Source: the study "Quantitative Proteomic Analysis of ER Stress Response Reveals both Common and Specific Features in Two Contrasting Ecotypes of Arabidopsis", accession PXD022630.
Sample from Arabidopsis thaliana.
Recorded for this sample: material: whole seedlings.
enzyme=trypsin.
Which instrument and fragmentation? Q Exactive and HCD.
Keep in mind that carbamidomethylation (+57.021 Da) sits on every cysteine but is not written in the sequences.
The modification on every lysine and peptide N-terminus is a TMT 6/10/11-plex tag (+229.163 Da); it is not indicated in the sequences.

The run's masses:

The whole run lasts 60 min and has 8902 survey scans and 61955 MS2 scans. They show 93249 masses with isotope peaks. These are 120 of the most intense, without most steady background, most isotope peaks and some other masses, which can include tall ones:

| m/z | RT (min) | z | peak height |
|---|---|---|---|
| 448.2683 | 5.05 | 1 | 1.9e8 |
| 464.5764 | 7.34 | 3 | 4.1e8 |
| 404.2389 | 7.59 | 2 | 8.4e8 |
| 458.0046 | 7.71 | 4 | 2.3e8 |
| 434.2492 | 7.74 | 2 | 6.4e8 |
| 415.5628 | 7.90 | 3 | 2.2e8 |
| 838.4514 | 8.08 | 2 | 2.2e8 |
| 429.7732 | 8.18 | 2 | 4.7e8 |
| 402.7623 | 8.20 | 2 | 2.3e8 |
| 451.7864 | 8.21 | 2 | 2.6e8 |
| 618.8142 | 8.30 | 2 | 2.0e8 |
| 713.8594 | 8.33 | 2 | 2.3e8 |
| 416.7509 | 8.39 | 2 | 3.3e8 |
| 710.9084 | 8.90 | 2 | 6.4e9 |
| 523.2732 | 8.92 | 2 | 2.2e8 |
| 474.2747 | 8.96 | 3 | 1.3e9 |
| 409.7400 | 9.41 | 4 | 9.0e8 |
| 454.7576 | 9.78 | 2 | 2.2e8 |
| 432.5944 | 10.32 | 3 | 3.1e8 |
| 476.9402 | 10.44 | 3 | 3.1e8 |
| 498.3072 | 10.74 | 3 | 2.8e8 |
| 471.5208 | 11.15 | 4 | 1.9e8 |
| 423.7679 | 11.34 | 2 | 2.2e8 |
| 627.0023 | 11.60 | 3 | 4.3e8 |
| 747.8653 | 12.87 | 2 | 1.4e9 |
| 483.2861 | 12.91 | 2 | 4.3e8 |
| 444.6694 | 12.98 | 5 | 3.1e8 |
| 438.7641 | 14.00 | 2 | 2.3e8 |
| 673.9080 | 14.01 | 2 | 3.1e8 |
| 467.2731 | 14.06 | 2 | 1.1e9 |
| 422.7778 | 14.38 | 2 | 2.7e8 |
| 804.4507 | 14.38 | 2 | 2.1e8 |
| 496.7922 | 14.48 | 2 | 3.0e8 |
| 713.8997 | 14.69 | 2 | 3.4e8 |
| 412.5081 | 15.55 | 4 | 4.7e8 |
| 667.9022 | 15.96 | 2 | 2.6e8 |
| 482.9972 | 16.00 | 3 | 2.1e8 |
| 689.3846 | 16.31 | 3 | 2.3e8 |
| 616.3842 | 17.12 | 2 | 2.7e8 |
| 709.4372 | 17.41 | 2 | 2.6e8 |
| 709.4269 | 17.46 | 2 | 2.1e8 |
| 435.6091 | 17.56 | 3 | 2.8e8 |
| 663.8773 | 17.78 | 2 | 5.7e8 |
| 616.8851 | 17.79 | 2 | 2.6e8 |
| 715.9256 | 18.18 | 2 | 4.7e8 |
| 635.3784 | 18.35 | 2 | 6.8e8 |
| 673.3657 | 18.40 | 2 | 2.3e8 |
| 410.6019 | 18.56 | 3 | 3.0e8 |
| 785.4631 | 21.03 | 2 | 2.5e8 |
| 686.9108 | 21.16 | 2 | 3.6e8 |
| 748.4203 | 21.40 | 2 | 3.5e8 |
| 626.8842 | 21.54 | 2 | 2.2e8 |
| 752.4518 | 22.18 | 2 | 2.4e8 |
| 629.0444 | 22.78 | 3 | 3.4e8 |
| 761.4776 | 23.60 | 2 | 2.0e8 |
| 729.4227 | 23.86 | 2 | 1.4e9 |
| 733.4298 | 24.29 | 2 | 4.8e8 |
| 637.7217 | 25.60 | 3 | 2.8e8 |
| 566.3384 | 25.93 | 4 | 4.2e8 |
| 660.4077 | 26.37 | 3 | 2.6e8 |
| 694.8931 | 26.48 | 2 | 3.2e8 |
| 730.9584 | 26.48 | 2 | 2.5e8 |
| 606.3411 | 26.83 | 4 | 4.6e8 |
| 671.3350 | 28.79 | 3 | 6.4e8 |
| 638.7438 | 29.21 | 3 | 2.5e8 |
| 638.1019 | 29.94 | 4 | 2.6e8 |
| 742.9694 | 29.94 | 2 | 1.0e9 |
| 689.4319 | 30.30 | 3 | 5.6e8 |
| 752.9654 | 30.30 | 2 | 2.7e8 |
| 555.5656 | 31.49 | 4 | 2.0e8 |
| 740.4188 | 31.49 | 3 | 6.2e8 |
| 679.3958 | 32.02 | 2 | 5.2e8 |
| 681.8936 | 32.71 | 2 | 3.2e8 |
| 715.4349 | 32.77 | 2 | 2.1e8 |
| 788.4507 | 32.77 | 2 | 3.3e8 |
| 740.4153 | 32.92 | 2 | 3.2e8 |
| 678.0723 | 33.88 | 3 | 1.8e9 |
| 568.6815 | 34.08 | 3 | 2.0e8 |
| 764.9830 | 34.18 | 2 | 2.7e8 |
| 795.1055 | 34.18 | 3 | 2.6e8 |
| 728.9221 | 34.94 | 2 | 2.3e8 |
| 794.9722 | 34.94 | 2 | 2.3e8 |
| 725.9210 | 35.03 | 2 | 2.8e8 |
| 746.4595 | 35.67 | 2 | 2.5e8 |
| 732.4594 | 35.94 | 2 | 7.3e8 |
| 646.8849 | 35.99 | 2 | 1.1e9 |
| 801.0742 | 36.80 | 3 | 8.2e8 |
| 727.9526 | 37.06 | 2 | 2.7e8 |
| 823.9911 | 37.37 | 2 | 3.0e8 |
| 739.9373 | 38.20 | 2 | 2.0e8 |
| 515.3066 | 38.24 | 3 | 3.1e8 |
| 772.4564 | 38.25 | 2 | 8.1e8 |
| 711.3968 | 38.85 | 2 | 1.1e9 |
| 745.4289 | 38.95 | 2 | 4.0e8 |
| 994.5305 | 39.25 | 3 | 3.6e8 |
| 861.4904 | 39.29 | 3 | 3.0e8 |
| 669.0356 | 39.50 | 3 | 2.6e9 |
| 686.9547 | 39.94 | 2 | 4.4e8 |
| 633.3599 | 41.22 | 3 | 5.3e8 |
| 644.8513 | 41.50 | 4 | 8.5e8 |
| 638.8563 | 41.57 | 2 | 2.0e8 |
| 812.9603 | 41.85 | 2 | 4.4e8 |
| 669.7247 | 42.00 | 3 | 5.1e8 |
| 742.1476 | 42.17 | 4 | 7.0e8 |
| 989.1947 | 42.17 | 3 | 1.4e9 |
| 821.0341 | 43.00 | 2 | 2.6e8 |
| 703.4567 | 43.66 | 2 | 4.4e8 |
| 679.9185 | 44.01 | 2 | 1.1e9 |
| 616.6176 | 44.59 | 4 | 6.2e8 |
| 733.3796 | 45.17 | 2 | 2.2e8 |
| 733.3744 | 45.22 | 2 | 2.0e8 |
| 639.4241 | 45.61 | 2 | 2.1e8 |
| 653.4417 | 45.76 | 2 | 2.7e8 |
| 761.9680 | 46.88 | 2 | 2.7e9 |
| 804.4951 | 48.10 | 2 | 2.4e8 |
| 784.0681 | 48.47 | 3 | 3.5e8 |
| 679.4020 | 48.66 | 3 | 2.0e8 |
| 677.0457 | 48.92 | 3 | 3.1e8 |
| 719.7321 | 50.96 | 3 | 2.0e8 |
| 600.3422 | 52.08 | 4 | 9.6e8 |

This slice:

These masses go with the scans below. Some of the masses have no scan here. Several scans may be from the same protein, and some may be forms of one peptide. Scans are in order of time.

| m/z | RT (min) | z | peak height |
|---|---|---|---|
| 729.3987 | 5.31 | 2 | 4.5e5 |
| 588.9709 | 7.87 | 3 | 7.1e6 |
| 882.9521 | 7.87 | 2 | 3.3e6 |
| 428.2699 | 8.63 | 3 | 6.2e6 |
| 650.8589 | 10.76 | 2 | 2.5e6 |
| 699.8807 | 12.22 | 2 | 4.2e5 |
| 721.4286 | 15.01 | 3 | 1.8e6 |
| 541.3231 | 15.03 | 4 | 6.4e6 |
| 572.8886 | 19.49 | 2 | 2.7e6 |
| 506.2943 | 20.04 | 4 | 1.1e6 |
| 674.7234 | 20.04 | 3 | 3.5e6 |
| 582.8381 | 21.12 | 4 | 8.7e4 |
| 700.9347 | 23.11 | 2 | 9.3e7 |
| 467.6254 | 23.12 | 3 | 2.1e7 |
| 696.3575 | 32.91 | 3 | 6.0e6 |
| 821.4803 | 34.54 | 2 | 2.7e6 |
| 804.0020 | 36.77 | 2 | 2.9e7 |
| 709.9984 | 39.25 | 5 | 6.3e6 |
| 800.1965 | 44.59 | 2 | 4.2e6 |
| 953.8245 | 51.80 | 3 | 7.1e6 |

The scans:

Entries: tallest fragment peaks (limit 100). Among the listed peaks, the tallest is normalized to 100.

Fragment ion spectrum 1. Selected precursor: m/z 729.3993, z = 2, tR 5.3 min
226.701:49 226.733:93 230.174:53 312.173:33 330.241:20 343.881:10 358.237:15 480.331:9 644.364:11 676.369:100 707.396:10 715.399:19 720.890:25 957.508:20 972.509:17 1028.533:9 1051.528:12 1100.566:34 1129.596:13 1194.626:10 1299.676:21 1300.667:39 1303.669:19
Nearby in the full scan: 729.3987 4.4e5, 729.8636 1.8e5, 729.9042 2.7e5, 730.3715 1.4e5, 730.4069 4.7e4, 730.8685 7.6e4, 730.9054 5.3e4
Shortlist:
1) QGASAAAGNATPGR (0.99)
Source protein: Exocyst complex component SEC10a (SEC10a, X5JA13)
Peak assignments: 972.509 (y11); 1100.566 (y13); 358.237 (b1); 644.364 (b5); 715.399 (b6); 957.508 (b9); 1028.533 (b10); 1129.596 (b11); 312.173 (y3-NH3); 330.241 (a1); 720.890 (p-NH3²⁺); 230.174 (tag ion)

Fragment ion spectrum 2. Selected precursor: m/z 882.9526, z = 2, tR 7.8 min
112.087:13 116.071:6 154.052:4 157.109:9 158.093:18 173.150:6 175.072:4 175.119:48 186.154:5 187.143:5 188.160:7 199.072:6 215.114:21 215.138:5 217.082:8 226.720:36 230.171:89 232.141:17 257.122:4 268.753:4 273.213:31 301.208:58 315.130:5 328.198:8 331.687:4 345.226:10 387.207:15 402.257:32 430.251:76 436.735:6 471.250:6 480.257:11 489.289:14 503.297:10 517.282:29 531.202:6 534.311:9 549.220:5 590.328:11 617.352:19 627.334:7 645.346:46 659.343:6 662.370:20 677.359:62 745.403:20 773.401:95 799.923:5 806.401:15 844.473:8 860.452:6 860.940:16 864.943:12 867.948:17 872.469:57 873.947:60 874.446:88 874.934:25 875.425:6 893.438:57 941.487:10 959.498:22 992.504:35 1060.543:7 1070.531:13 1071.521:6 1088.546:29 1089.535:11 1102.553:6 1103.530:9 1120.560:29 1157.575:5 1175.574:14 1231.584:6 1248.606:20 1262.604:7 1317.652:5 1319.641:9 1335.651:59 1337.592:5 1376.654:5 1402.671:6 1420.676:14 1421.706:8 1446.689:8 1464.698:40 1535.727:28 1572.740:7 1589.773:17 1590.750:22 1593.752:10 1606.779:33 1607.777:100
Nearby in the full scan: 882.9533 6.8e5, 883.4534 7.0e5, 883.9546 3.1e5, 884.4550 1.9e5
Shortlist:
1) AESQQVSESSGTIGR (0.90)
Source protein: Exocyst complex component SEC10a (SEC10a, X5JA13) (or a close relative)
Peak assignments: 175.119 (y1); 232.141 (y2); 345.226 (y3); 503.297 (y5); 590.328 (y6); 677.359 (y7); 806.401 (y8); 893.438 (y9); 992.504 (y10); 1120.560 (y11); 1335.651 (y13); 1464.698 (y14); 301.208 (b1); 430.251 (b2); 517.282 (b3); 645.346 (b4); 773.401 (b5); 872.469 (b6); 959.498 (b7); 1088.546 (b8); 1175.574 (b9); 1262.604 (b10); 1319.641 (b11); 1420.676 (b12); 157.109 (y1-H2O); 158.093 (y1-NH3); 215.114 (y2-NH3); 328.198 (y3-NH3); 659.343 (y7-H2O); 875.425 (y9-H2O); 1102.553 (y11-H2O); 1103.530 (y11-NH3); 1231.584 (y12-NH3); 1317.652 (y13-H2O); 1446.689 (y14-H2O); 627.334 (b4-H2O); 941.487 (b7-H2O); 1070.531 (b8-H2O); 1071.521 (b8-NH3); 1157.575 (b9-H2O); 1402.671 (b12-H2O); 273.213 (a1); 402.257 (a2); 489.289 (a3); 617.352 (a4); 745.403 (a5); 844.473 (a6); 1060.543 (a8); 873.947 (p-H2O²⁺); 874.446 (p-NH3²⁺); 175.072 (int(SS)); 187.143 (int(TI-CO)); 199.072 (int(ES-H2O)); 215.138 (int(TI)); 217.082 (int(ES)); 257.122 (int(QQ)); 112.087 (immonium R-NH3); 230.171 (tag ion); 874.934 (p-NH3²⁺ 13C); 1089.535 (b8 13C)

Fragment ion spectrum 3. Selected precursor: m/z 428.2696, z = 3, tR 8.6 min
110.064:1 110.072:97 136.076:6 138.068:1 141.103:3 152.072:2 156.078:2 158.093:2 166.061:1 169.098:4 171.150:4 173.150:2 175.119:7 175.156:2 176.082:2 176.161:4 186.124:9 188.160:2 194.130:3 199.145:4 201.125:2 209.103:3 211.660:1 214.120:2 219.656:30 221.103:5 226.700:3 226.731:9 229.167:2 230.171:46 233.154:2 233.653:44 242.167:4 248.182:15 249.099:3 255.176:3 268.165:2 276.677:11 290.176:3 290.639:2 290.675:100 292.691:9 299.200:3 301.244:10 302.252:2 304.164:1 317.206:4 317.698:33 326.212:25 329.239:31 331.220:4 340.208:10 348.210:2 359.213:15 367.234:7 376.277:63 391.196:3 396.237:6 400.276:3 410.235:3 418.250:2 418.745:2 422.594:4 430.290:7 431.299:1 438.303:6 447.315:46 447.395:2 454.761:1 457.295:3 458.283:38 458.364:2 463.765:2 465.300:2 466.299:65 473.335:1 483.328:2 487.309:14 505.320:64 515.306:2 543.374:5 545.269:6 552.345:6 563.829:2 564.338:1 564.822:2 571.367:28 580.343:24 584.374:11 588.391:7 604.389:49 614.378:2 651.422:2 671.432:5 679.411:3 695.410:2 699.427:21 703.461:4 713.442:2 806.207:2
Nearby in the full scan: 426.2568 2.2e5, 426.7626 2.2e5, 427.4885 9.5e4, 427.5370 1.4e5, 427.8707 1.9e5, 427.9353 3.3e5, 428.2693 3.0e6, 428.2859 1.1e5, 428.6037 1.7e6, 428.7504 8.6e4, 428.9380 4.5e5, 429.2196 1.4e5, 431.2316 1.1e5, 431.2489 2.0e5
Shortlist:
1) VHNVVEK (0.98)
Source protein: Protein ILITYHIA (ILA, F4I893)
Peak assignments: 376.277 (y1); 505.320 (y2); 604.389 (y3); 703.461 (y4); 329.239 (b1); 466.299 (b2); 233.653 (b2²⁺); 580.343 (b3); 290.675 (b3²⁺); 679.411 (b4); 340.208 (b4²⁺); 487.309 (y2-H2O); 301.244 (a1); 438.303 (a2); 552.345 (a3); 651.422 (a4); 422.594 (p-NH3³⁺); 171.150 (int(VV-CO)); 186.124 (int(NV-CO)); 199.145 (int(VV)); 214.120 (int(NV)); 110.072 (immonium H); 230.171 (tag ion); 302.252 (a1 13C)

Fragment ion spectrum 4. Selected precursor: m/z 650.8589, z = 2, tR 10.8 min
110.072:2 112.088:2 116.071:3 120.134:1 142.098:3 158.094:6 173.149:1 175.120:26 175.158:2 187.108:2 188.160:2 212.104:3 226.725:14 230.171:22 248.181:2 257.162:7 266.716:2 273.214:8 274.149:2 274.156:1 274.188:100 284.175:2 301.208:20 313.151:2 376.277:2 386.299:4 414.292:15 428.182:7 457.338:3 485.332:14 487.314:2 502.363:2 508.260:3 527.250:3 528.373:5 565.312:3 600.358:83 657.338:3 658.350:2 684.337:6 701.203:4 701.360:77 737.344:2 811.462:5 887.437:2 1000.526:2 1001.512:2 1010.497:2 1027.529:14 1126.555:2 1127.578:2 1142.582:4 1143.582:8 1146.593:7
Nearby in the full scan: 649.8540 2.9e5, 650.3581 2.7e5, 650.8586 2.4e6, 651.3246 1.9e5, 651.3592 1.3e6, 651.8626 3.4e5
Shortlist:
1) ALADPNTDVR (0.90)
Source protein: Protein ILITYHIA (ILA, F4I893)
Peak assignments: 175.120 (y1); 274.188 (y2); 701.360 (y6); 301.208 (b1); 414.292 (b2); 485.332 (b3); 600.358 (b4); 811.462 (b6); 1027.529 (b8); 158.094 (y1-NH3); 257.162 (y2-NH3); 684.337 (y6-NH3); 1010.497 (b8-NH3); 273.214 (a1); 386.299 (a2); 457.338 (a3); 212.104 (int(PN)); 313.151 (int(PNT)); 428.182 (int(DPNT)); 527.250 (int(PNTDV)); 112.088 (immonium R-NH3); 230.171 (tag ion)

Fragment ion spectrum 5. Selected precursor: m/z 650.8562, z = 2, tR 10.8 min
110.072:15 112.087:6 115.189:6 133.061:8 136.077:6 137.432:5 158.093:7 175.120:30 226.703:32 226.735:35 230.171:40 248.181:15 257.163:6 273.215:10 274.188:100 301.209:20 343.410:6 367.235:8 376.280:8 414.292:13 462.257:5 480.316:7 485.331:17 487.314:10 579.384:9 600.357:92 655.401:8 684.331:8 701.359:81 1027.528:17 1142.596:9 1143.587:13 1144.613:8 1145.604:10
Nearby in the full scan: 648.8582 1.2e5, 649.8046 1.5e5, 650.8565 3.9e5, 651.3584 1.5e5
Same precursor as scan 4 and at about the same time. Recurring here: that scan's b1, b2, b3, b4, b8, y1, y2 and y6.
Shortlist:
1) ALADPNTDVR (0.90)
Source protein: Protein ILITYHIA (ILA, F4I893)
Peak assignments: 175.120 (y1); 274.188 (y2); 701.359 (y6); 301.209 (b1); 414.292 (b2); 485.331 (b3); 600.357 (b4); 1027.528 (b8); 158.093 (y1-NH3); 257.163 (y2-NH3); 684.331 (y6-NH3); 273.215 (a1); 112.087 (immonium R-NH3); 230.171 (tag ion)

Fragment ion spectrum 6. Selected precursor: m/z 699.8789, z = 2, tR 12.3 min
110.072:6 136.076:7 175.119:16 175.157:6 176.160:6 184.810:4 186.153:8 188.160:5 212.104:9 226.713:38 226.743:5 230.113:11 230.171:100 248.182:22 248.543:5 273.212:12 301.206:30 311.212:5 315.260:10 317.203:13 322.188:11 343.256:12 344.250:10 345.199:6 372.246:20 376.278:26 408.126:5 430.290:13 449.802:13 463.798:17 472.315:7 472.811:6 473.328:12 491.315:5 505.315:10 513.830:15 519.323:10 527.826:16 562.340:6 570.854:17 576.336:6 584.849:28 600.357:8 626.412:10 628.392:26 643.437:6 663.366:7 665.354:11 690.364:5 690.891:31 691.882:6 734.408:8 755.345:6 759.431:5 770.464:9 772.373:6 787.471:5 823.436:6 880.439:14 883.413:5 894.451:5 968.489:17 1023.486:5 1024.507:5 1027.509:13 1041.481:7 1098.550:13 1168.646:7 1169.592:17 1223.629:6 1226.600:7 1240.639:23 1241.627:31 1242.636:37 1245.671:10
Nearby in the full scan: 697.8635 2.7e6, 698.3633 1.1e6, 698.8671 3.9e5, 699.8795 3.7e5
Shortlist:
1) AAFGSACEK (0.90)
Source protein: Cytochrome P450 84A1 (CYP84A1, Q42600)
Peak assignments: 376.278 (y1); 505.315 (y2); 665.354 (y3); 823.436 (y5); 880.439 (y6); 1027.509 (y7); 1098.550 (y8); 301.206 (b1); 372.246 (b2); 519.323 (b3); 576.336 (b4); 663.366 (b5); 734.408 (b6); 894.451 (b7); 1023.486 (b8); 273.212 (a1); 344.250 (a2); 491.315 (a3); 690.891 (p-H2O²⁺); 230.171 (tag ion); 1024.507 (b8 13C)

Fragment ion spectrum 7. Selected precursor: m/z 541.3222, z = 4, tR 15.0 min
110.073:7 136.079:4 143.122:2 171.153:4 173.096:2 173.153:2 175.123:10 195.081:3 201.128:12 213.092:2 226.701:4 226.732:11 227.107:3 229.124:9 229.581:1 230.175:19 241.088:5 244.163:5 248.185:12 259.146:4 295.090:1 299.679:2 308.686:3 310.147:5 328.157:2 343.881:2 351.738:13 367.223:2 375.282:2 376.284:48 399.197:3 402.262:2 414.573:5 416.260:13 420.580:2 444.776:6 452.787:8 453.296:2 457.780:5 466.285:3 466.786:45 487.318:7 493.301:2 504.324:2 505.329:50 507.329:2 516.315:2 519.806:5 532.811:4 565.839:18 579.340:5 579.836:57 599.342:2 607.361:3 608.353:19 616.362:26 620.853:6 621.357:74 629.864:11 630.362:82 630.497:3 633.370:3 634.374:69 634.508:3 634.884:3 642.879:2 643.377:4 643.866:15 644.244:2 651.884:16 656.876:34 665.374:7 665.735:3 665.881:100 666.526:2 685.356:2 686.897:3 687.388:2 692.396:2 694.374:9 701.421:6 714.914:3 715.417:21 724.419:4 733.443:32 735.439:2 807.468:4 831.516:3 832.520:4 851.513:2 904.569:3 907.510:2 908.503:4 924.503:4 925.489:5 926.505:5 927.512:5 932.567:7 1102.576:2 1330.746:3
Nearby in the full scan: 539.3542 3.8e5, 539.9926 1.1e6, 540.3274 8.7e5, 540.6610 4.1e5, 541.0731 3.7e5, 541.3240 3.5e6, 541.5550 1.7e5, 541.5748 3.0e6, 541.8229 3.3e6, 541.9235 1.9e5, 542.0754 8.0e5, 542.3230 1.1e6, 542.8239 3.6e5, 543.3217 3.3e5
Shortlist:
1) KDETPETAVVEEK (0.99)
Source protein: PCAP1 (AXX17_At4g23720, A0A178UWZ8)
Peak assignments: 376.284 (y1); 505.329 (y2); 634.374 (y3); 733.443 (y4); 367.223 (y4²⁺); 832.520 (y5); 351.738 (b2²⁺); 831.516 (b3); 416.260 (b3²⁺); 932.567 (b4); 466.786 (b4²⁺); 579.836 (b6²⁺); 630.362 (b7²⁺); 1330.746 (b8); 665.881 (b8²⁺); 715.417 (b9²⁺); 487.318 (y2-H2O); 244.163 (y2-H2O²⁺); 616.362 (y3-H2O); 308.686 (y3-H2O²⁺); 457.780 (b4-H2O²⁺); 621.357 (b7-H2O²⁺); 656.876 (b8-H2O²⁺); 904.569 (a4); 173.096 (int(TA)); 201.128 (int(VE-CO)); 227.107 (int(PE)); 229.124 (int(VE)); 310.147 (int(ETP-H2O)); 328.157 (int(ETP)); 399.197 (int(PETA)); 230.175 (tag ion)

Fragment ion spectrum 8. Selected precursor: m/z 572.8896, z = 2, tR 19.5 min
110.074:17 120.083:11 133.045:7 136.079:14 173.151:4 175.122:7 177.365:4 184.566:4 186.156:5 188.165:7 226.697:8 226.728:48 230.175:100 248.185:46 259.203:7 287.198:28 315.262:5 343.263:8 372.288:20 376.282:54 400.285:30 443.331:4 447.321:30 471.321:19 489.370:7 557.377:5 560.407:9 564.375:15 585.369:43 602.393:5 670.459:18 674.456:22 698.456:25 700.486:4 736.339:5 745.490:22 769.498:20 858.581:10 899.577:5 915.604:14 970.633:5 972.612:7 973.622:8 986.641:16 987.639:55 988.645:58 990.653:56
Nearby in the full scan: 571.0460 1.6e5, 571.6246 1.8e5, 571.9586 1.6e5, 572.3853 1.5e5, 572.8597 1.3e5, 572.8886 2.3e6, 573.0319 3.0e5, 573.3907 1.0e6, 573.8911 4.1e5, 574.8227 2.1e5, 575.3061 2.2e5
Shortlist:
1) GLANLAK (0.90)
2) GIANIAK (0.05)
Source protein: Cytochrome P450 84A1 (CYP84A1, Q42600)
Peak assignments (best match): 376.282 (y1); 447.321 (y2); 560.407 (y3); 674.456 (y4); 745.490 (y5); 858.581 (y6); 287.198 (b1); 400.285 (b2); 471.321 (b3); 585.369 (b4); 698.456 (b5); 769.498 (b6); 259.203 (a1); 372.288 (a2); 443.331 (a3); 557.377 (a4); 670.459 (a5); 564.375 (p-NH3²⁺); 230.175 (tag ion)

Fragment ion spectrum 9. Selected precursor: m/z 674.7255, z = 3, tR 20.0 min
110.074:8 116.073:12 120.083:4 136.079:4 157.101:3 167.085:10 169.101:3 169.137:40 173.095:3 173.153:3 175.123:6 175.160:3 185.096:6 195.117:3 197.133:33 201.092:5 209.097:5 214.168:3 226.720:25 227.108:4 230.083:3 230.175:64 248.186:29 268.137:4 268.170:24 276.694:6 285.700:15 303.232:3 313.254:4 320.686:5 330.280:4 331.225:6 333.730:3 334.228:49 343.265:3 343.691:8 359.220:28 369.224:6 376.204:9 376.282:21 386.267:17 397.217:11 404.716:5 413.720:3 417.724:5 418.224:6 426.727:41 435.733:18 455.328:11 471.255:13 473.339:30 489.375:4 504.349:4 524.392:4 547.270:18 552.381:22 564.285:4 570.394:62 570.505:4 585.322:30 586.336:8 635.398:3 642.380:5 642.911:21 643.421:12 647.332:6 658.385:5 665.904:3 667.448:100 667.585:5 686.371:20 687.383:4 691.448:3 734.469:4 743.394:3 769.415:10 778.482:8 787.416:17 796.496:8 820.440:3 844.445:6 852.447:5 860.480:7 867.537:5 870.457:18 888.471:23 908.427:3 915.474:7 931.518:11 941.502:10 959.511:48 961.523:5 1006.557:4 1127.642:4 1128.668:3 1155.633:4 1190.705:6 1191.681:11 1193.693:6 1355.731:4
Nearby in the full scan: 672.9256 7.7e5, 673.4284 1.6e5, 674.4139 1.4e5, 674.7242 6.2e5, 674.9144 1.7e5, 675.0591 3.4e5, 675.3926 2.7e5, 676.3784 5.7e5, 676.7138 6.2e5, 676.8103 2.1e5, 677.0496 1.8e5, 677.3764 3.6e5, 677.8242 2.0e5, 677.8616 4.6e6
Shortlist:
1) EPETTTAPVAEPPKP (0.99)
Source protein: PCAP1 (AXX17_At4g23720, A0A178UWZ8)
Peak assignments: 116.073 (y1); 473.339 (y2); 570.394 (y3); 285.700 (y3²⁺); 667.448 (y4); 334.228 (y4²⁺); 796.496 (y5); 867.537 (y6); 359.220 (b1); 585.322 (b3); 686.371 (b4); 787.416 (b5); 888.471 (b6); 959.511 (b7); 1155.633 (b9); 1355.731 (b11); 455.328 (y2-H2O); 552.381 (y3-H2O); 778.482 (y5-H2O); 769.415 (b5-H2O); 870.457 (b6-H2O); 941.502 (b7-H2O); 331.225 (a1); 658.385 (a4); 860.480 (a6); 931.518 (a7); 1127.642 (a9); 169.101 (int(AP)); 169.137 (int(PV-CO)); 173.095 (int(TA)); 195.117 (int(PP)); 197.133 (int(PV)); 201.092 (int(AE)); 209.097 (int(PE-H2O)); 227.108 (int(PE)); 268.170 (int(APV)); 369.224 (int(TAPV)); 397.217 (int(PVAE)); 230.175 (tag ion); 687.383 (b4 13C)

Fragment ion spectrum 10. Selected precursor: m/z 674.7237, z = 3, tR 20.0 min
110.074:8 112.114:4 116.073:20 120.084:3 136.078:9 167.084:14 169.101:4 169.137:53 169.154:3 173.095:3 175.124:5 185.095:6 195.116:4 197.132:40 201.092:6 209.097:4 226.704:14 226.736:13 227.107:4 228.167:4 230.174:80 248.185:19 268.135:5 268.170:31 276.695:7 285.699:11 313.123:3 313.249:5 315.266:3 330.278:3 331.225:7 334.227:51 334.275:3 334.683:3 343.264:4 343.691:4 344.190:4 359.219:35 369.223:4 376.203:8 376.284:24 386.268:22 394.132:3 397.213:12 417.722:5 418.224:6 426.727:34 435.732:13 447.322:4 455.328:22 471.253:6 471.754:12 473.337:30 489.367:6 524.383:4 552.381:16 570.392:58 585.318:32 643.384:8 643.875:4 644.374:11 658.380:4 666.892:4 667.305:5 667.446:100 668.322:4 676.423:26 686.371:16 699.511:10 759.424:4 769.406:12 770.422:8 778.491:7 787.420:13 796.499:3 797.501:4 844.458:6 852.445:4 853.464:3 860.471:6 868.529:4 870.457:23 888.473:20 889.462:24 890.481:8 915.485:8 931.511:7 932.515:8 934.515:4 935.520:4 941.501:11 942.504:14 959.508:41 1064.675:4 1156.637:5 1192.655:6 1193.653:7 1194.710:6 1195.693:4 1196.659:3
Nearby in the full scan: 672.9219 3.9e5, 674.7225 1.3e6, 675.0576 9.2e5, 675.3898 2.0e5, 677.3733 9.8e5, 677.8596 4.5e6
Same precursor as scan 9 and at about the same time. Recurring here: scan 9's b7, y1, y2, y3, y3²⁺, y4, y4²⁺ and y5.
Shortlist:
1) EPETTTAPVAEPPKP (0.99)
Source protein: PCAP1 (AXX17_At4g23720, A0A178UWZ8)
Peak assignments: 116.073 (y1); 473.337 (y2); 570.392 (y3); 285.699 (y3²⁺); 667.446 (y4); 334.227 (y4²⁺); 796.499 (y5); 359.219 (b1); 585.318 (b3); 686.371 (b4); 787.420 (b5); 888.473 (b6); 959.508 (b7); 455.328 (y2-H2O); 552.381 (y3-H2O); 769.406 (b5-H2O); 870.457 (b6-H2O); 941.501 (b7-H2O); 331.225 (a1); 658.380 (a4); 759.424 (a5); 860.471 (a6); 931.511 (a7); 268.170 (int(APV)); 369.223 (int(TAPV)); 397.213 (int(PVAE)); 230.174 (tag ion); 770.422 (b5-H2O 13C); 932.515 (a7 13C)

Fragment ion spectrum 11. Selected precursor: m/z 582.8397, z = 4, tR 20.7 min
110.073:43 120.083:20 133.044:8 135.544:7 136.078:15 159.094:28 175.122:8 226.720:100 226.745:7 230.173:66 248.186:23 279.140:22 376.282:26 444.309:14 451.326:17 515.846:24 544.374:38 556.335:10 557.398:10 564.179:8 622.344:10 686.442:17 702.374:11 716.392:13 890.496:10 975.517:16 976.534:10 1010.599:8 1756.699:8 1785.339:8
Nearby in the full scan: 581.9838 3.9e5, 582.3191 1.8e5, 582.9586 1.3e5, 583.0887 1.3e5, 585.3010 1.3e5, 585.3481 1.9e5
Shortlist:
1) TLIEECWHEKPAK (0.99)
Source protein: Serine/threonine-protein kinase 12 (BHP, Q93Z30)
Peak assignments: 376.282 (y1); 544.374 (y3); 451.326 (y4²⁺); 515.846 (y5²⁺); 444.309 (b2); 557.398 (b3); 686.442 (b4); 975.517 (b6); 110.073 (immonium H); 133.044 (immonium C(cam)); 159.094 (immonium W); 230.173 (tag ion); 976.534 (b6 13C)

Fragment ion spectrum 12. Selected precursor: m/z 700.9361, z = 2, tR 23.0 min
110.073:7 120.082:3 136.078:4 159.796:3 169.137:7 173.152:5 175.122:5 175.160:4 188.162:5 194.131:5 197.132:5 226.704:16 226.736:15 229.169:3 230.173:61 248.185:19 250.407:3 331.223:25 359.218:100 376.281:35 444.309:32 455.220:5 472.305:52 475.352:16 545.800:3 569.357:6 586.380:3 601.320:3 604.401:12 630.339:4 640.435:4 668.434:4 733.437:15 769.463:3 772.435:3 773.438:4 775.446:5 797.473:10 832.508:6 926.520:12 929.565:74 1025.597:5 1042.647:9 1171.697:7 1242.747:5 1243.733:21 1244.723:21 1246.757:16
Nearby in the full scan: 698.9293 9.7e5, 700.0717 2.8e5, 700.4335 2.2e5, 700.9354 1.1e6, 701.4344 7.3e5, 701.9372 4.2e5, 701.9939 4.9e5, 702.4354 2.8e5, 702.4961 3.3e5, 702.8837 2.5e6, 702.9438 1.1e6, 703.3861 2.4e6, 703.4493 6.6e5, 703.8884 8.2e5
Shortlist:
1) EIPVEEVK (0.99)
Source protein: PCAP1 (AXX17_At4g23720, A0A178UWZ8)
Peak assignments: 376.281 (y1); 475.352 (y2); 604.401 (y3); 733.437 (y4); 832.508 (y5); 929.565 (y6); 1042.647 (y7); 359.218 (b1); 472.305 (b2); 569.357 (b3); 668.434 (b4); 797.473 (b5); 926.520 (b6); 1025.597 (b7); 586.380 (y3-H2O); 331.223 (a1); 444.309 (a2); 640.435 (a4); 169.137 (int(PV-CO)); 197.132 (int(PV)); 455.220 (int(PVEE)); 230.173 (tag ion)

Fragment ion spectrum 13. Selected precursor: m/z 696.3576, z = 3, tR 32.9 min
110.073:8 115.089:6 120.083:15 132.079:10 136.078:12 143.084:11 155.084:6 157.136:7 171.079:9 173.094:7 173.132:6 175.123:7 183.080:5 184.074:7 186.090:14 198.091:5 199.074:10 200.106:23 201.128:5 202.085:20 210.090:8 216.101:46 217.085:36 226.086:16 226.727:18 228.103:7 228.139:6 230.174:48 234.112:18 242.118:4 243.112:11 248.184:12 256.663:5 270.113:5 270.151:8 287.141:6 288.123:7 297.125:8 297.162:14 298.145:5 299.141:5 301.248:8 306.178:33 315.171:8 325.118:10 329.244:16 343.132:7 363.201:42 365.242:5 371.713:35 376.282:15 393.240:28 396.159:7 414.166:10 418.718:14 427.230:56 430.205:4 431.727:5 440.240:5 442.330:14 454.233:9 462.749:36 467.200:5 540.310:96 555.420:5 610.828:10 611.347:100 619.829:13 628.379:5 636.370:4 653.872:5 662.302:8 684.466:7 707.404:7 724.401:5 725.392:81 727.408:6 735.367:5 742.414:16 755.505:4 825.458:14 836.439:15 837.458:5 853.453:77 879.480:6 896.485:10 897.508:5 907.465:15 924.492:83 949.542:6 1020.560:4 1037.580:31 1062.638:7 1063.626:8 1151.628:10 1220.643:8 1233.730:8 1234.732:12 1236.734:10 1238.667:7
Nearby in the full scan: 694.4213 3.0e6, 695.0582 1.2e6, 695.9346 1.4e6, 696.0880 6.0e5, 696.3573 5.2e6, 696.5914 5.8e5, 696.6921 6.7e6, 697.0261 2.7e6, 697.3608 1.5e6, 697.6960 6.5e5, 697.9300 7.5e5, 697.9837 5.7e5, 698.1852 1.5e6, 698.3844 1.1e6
Shortlist:
1) YFANQALNSIDGSTAAQS (0.99)
Source protein: Serine/threonine-protein phosphatase 2A 65 kDa regulatory subunit A alpha isoform (PP2AA1, Q38845)
Peak assignments: 234.112 (y2); 393.240 (b1); 540.310 (b2); 611.347 (b3); 725.392 (b4); 853.453 (b5); 924.492 (b6); 1037.580 (b7); 1151.628 (b8); 1238.667 (b9); 216.101 (y2-H2O); 217.085 (y2-NH3); 287.141 (y3-H2O); 288.123 (y3-NH3); 907.465 (b6-NH3); 1020.560 (b7-NH3); 1220.643 (b9-H2O); 365.242 (a1); 825.458 (a5); 896.485 (a6); 115.089 (int(AA-CO)); 143.084 (int(AA)); 155.084 (int(TA-H2O)); 173.094 (int(TA)); 173.132 (int(SI-CO)); 184.074 (int(NS-H2O)); 186.090 (int(AN)); 200.106 (int(QA)); 201.128 (int(SI)); 202.085 (int(NS)); 228.139 (int(LN)); 243.112 (int(NQ)); 297.162 (int(LNS-H2O)); 315.171 (int(LNS)); 427.230 (int(NQAL)); 430.205 (int(NSID)); 120.083 (immonium F); 136.078 (immonium Y); 230.174 (tag ion)
Another precursor seems to contribute: VLIEAMEK, charge 2, m/z 695.93; its peaks: 376.282 (y1); 442.330 (b2); 555.420 (b3); 636.370 (y3); 684.466 (b4); 707.404 (y4); 755.505 (b5); 949.542 (y6)

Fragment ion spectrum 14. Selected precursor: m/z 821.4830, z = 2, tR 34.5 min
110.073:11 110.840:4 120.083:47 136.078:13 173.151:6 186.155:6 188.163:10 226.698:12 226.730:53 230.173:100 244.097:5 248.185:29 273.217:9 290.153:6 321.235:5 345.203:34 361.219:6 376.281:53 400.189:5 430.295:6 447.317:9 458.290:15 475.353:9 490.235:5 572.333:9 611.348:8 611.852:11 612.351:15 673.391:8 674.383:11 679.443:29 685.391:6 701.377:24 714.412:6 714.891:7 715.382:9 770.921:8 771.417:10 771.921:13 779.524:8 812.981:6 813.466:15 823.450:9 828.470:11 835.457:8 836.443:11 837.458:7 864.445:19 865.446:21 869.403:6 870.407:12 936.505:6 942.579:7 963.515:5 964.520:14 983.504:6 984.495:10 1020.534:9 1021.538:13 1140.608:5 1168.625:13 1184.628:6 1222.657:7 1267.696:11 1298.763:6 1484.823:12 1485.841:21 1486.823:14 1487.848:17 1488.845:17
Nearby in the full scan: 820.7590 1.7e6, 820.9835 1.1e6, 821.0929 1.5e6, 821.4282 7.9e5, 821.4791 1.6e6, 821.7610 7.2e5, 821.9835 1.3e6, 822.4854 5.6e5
Shortlist:
1) DLNEYVGFVK (0.99)
Source protein: Exocyst complex component SEC10a (SEC10a, X5JA13) (or a close relative)
Peak assignments: 376.281 (y1); 475.353 (y2); 679.443 (y4); 345.203 (b1); 458.290 (b2); 572.333 (b3); 701.377 (b4); 864.445 (b5); 963.515 (b6); 1020.534 (b7); 430.295 (a2); 673.391 (a4); 836.443 (a5); 120.083 (immonium F); 136.078 (immonium Y); 230.173 (tag ion); 837.458 (a5 13C); 865.446 (b5 13C)

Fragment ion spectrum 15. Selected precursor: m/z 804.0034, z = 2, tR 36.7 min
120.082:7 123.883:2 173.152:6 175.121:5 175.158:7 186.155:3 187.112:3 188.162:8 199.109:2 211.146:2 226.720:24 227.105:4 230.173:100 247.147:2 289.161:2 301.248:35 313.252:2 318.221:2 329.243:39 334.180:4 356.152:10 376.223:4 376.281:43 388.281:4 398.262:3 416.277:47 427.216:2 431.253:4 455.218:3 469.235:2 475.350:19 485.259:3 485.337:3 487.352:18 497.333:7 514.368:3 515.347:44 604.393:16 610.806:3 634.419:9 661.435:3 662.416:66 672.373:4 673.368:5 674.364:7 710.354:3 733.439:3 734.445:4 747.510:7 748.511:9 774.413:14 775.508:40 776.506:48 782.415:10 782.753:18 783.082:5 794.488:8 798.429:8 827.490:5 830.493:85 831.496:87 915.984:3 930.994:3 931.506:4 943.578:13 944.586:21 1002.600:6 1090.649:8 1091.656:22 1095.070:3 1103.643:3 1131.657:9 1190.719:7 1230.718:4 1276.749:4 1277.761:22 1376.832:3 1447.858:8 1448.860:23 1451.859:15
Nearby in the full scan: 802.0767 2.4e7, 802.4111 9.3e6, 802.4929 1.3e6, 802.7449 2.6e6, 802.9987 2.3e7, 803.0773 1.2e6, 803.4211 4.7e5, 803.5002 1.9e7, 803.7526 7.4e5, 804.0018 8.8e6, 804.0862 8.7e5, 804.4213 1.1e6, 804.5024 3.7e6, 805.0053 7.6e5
Shortlist:
1) VSVFLPEEVK via the M+2 peak (0.99)
Source protein: PCAP1 (AXX17_At4g23720, A0A178UWZ8)
Peak assignments: 376.281 (y1); 475.350 (y2); 604.393 (y3); 733.439 (y4); 830.493 (y5); 943.578 (y6); 1090.649 (y7); 1276.749 (y9); 329.243 (b1); 416.277 (b2); 515.347 (b3); 662.416 (b4); 775.508 (b5); 398.262 (b2-H2O); 497.333 (b3-H2O); 301.248 (a1); 388.281 (a2); 487.352 (a3); 634.419 (a4); 747.510 (a5); 794.488 (p-NH3²⁺); 187.112 (int(SV)); 199.109 (int(PE-CO)); 211.146 (int(LP)); 227.105 (int(PE)); 247.147 (int(VF)); 334.180 (int(SVF)); 356.152 (int(PEE)); 455.218 (int(PEEV)); 469.235 (int(LPEE)); 120.082 (immonium F); 230.173 (tag ion); 734.445 (y4 13C); 748.511 (a5 13C); 776.506 (b5 13C); 831.496 (y5 13C); 944.586 (y6 13C); 1091.656 (y7 13C); 1277.761 (y9 13C)

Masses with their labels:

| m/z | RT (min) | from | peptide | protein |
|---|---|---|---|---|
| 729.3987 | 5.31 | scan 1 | QGASAAAGNATPGR | SEC10a |
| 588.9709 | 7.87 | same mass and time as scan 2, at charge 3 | AESQQVSESSGTIGR | SEC10a (or a close relative) |
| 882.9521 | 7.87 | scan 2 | AESQQVSESSGTIGR | SEC10a (or a close relative) |
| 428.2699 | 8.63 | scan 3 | VHNVVEK | ILA |
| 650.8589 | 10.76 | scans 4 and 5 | ALADPNTDVR | ILA |
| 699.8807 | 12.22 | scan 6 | AAFGSACEK | CYP84A1 |
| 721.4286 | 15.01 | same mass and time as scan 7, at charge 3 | KDETPETAVVEEK | PCAP1 (A0A178UWZ8) |
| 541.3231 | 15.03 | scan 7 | KDETPETAVVEEK | PCAP1 (A0A178UWZ8) |
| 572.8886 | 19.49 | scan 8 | GLANLAK | CYP84A1 |
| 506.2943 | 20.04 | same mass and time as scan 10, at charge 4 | EPETTTAPVAEPPKP | PCAP1 (A0A178UWZ8) |
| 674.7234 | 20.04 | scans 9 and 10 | EPETTTAPVAEPPKP | PCAP1 (A0A178UWZ8) |
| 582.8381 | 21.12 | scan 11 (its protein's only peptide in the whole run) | TLIEECWHEKPAK | BHP (rests on one peptide) |
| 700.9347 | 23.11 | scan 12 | EIPVEEVK | PCAP1 (A0A178UWZ8) |
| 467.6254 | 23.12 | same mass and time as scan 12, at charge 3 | EIPVEEVK | PCAP1 (A0A178UWZ8) |
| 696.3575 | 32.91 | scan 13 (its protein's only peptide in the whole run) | YFANQALNSIDGSTAAQS | PP2AA1 (rests on one peptide) |
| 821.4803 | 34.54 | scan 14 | DLNEYVGFVK | SEC10a (or a close relative) |
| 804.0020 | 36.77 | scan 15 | VSVFLPEEVK via the M+2 peak | PCAP1 (A0A178UWZ8) |
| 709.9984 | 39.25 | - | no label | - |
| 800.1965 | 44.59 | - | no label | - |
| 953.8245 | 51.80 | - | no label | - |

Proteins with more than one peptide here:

- Scans 1, 2 and 14: 3 peptides of Exocyst complex component SEC10a (SEC10a, X5JA13). These scans cover residues 231-244, 469-483 and 747-756 of its 825 residues. 2 of the peptides could also come from a close relative.
- Scans 3, 4 and 5: 2 peptides of Protein ILITYHIA (ILA, F4I893). These scans cover residues 1286-1295 and 1360-1366 of its 2696 residues.
- Scans 6 and 8: 2 peptides of Cytochrome P450 84A1 (CYP84A1, Q42600). These scans cover residues 63-69 and 191-199 of its 520 residues.
- Scans 7, 9, 10, 12 and 15: 4 peptides of PCAP1 (AXX17_At4g23720, A0A178UWZ8). These scans cover residues 126-135, 138-145, 174-186 and 210-224 of its 224 residues.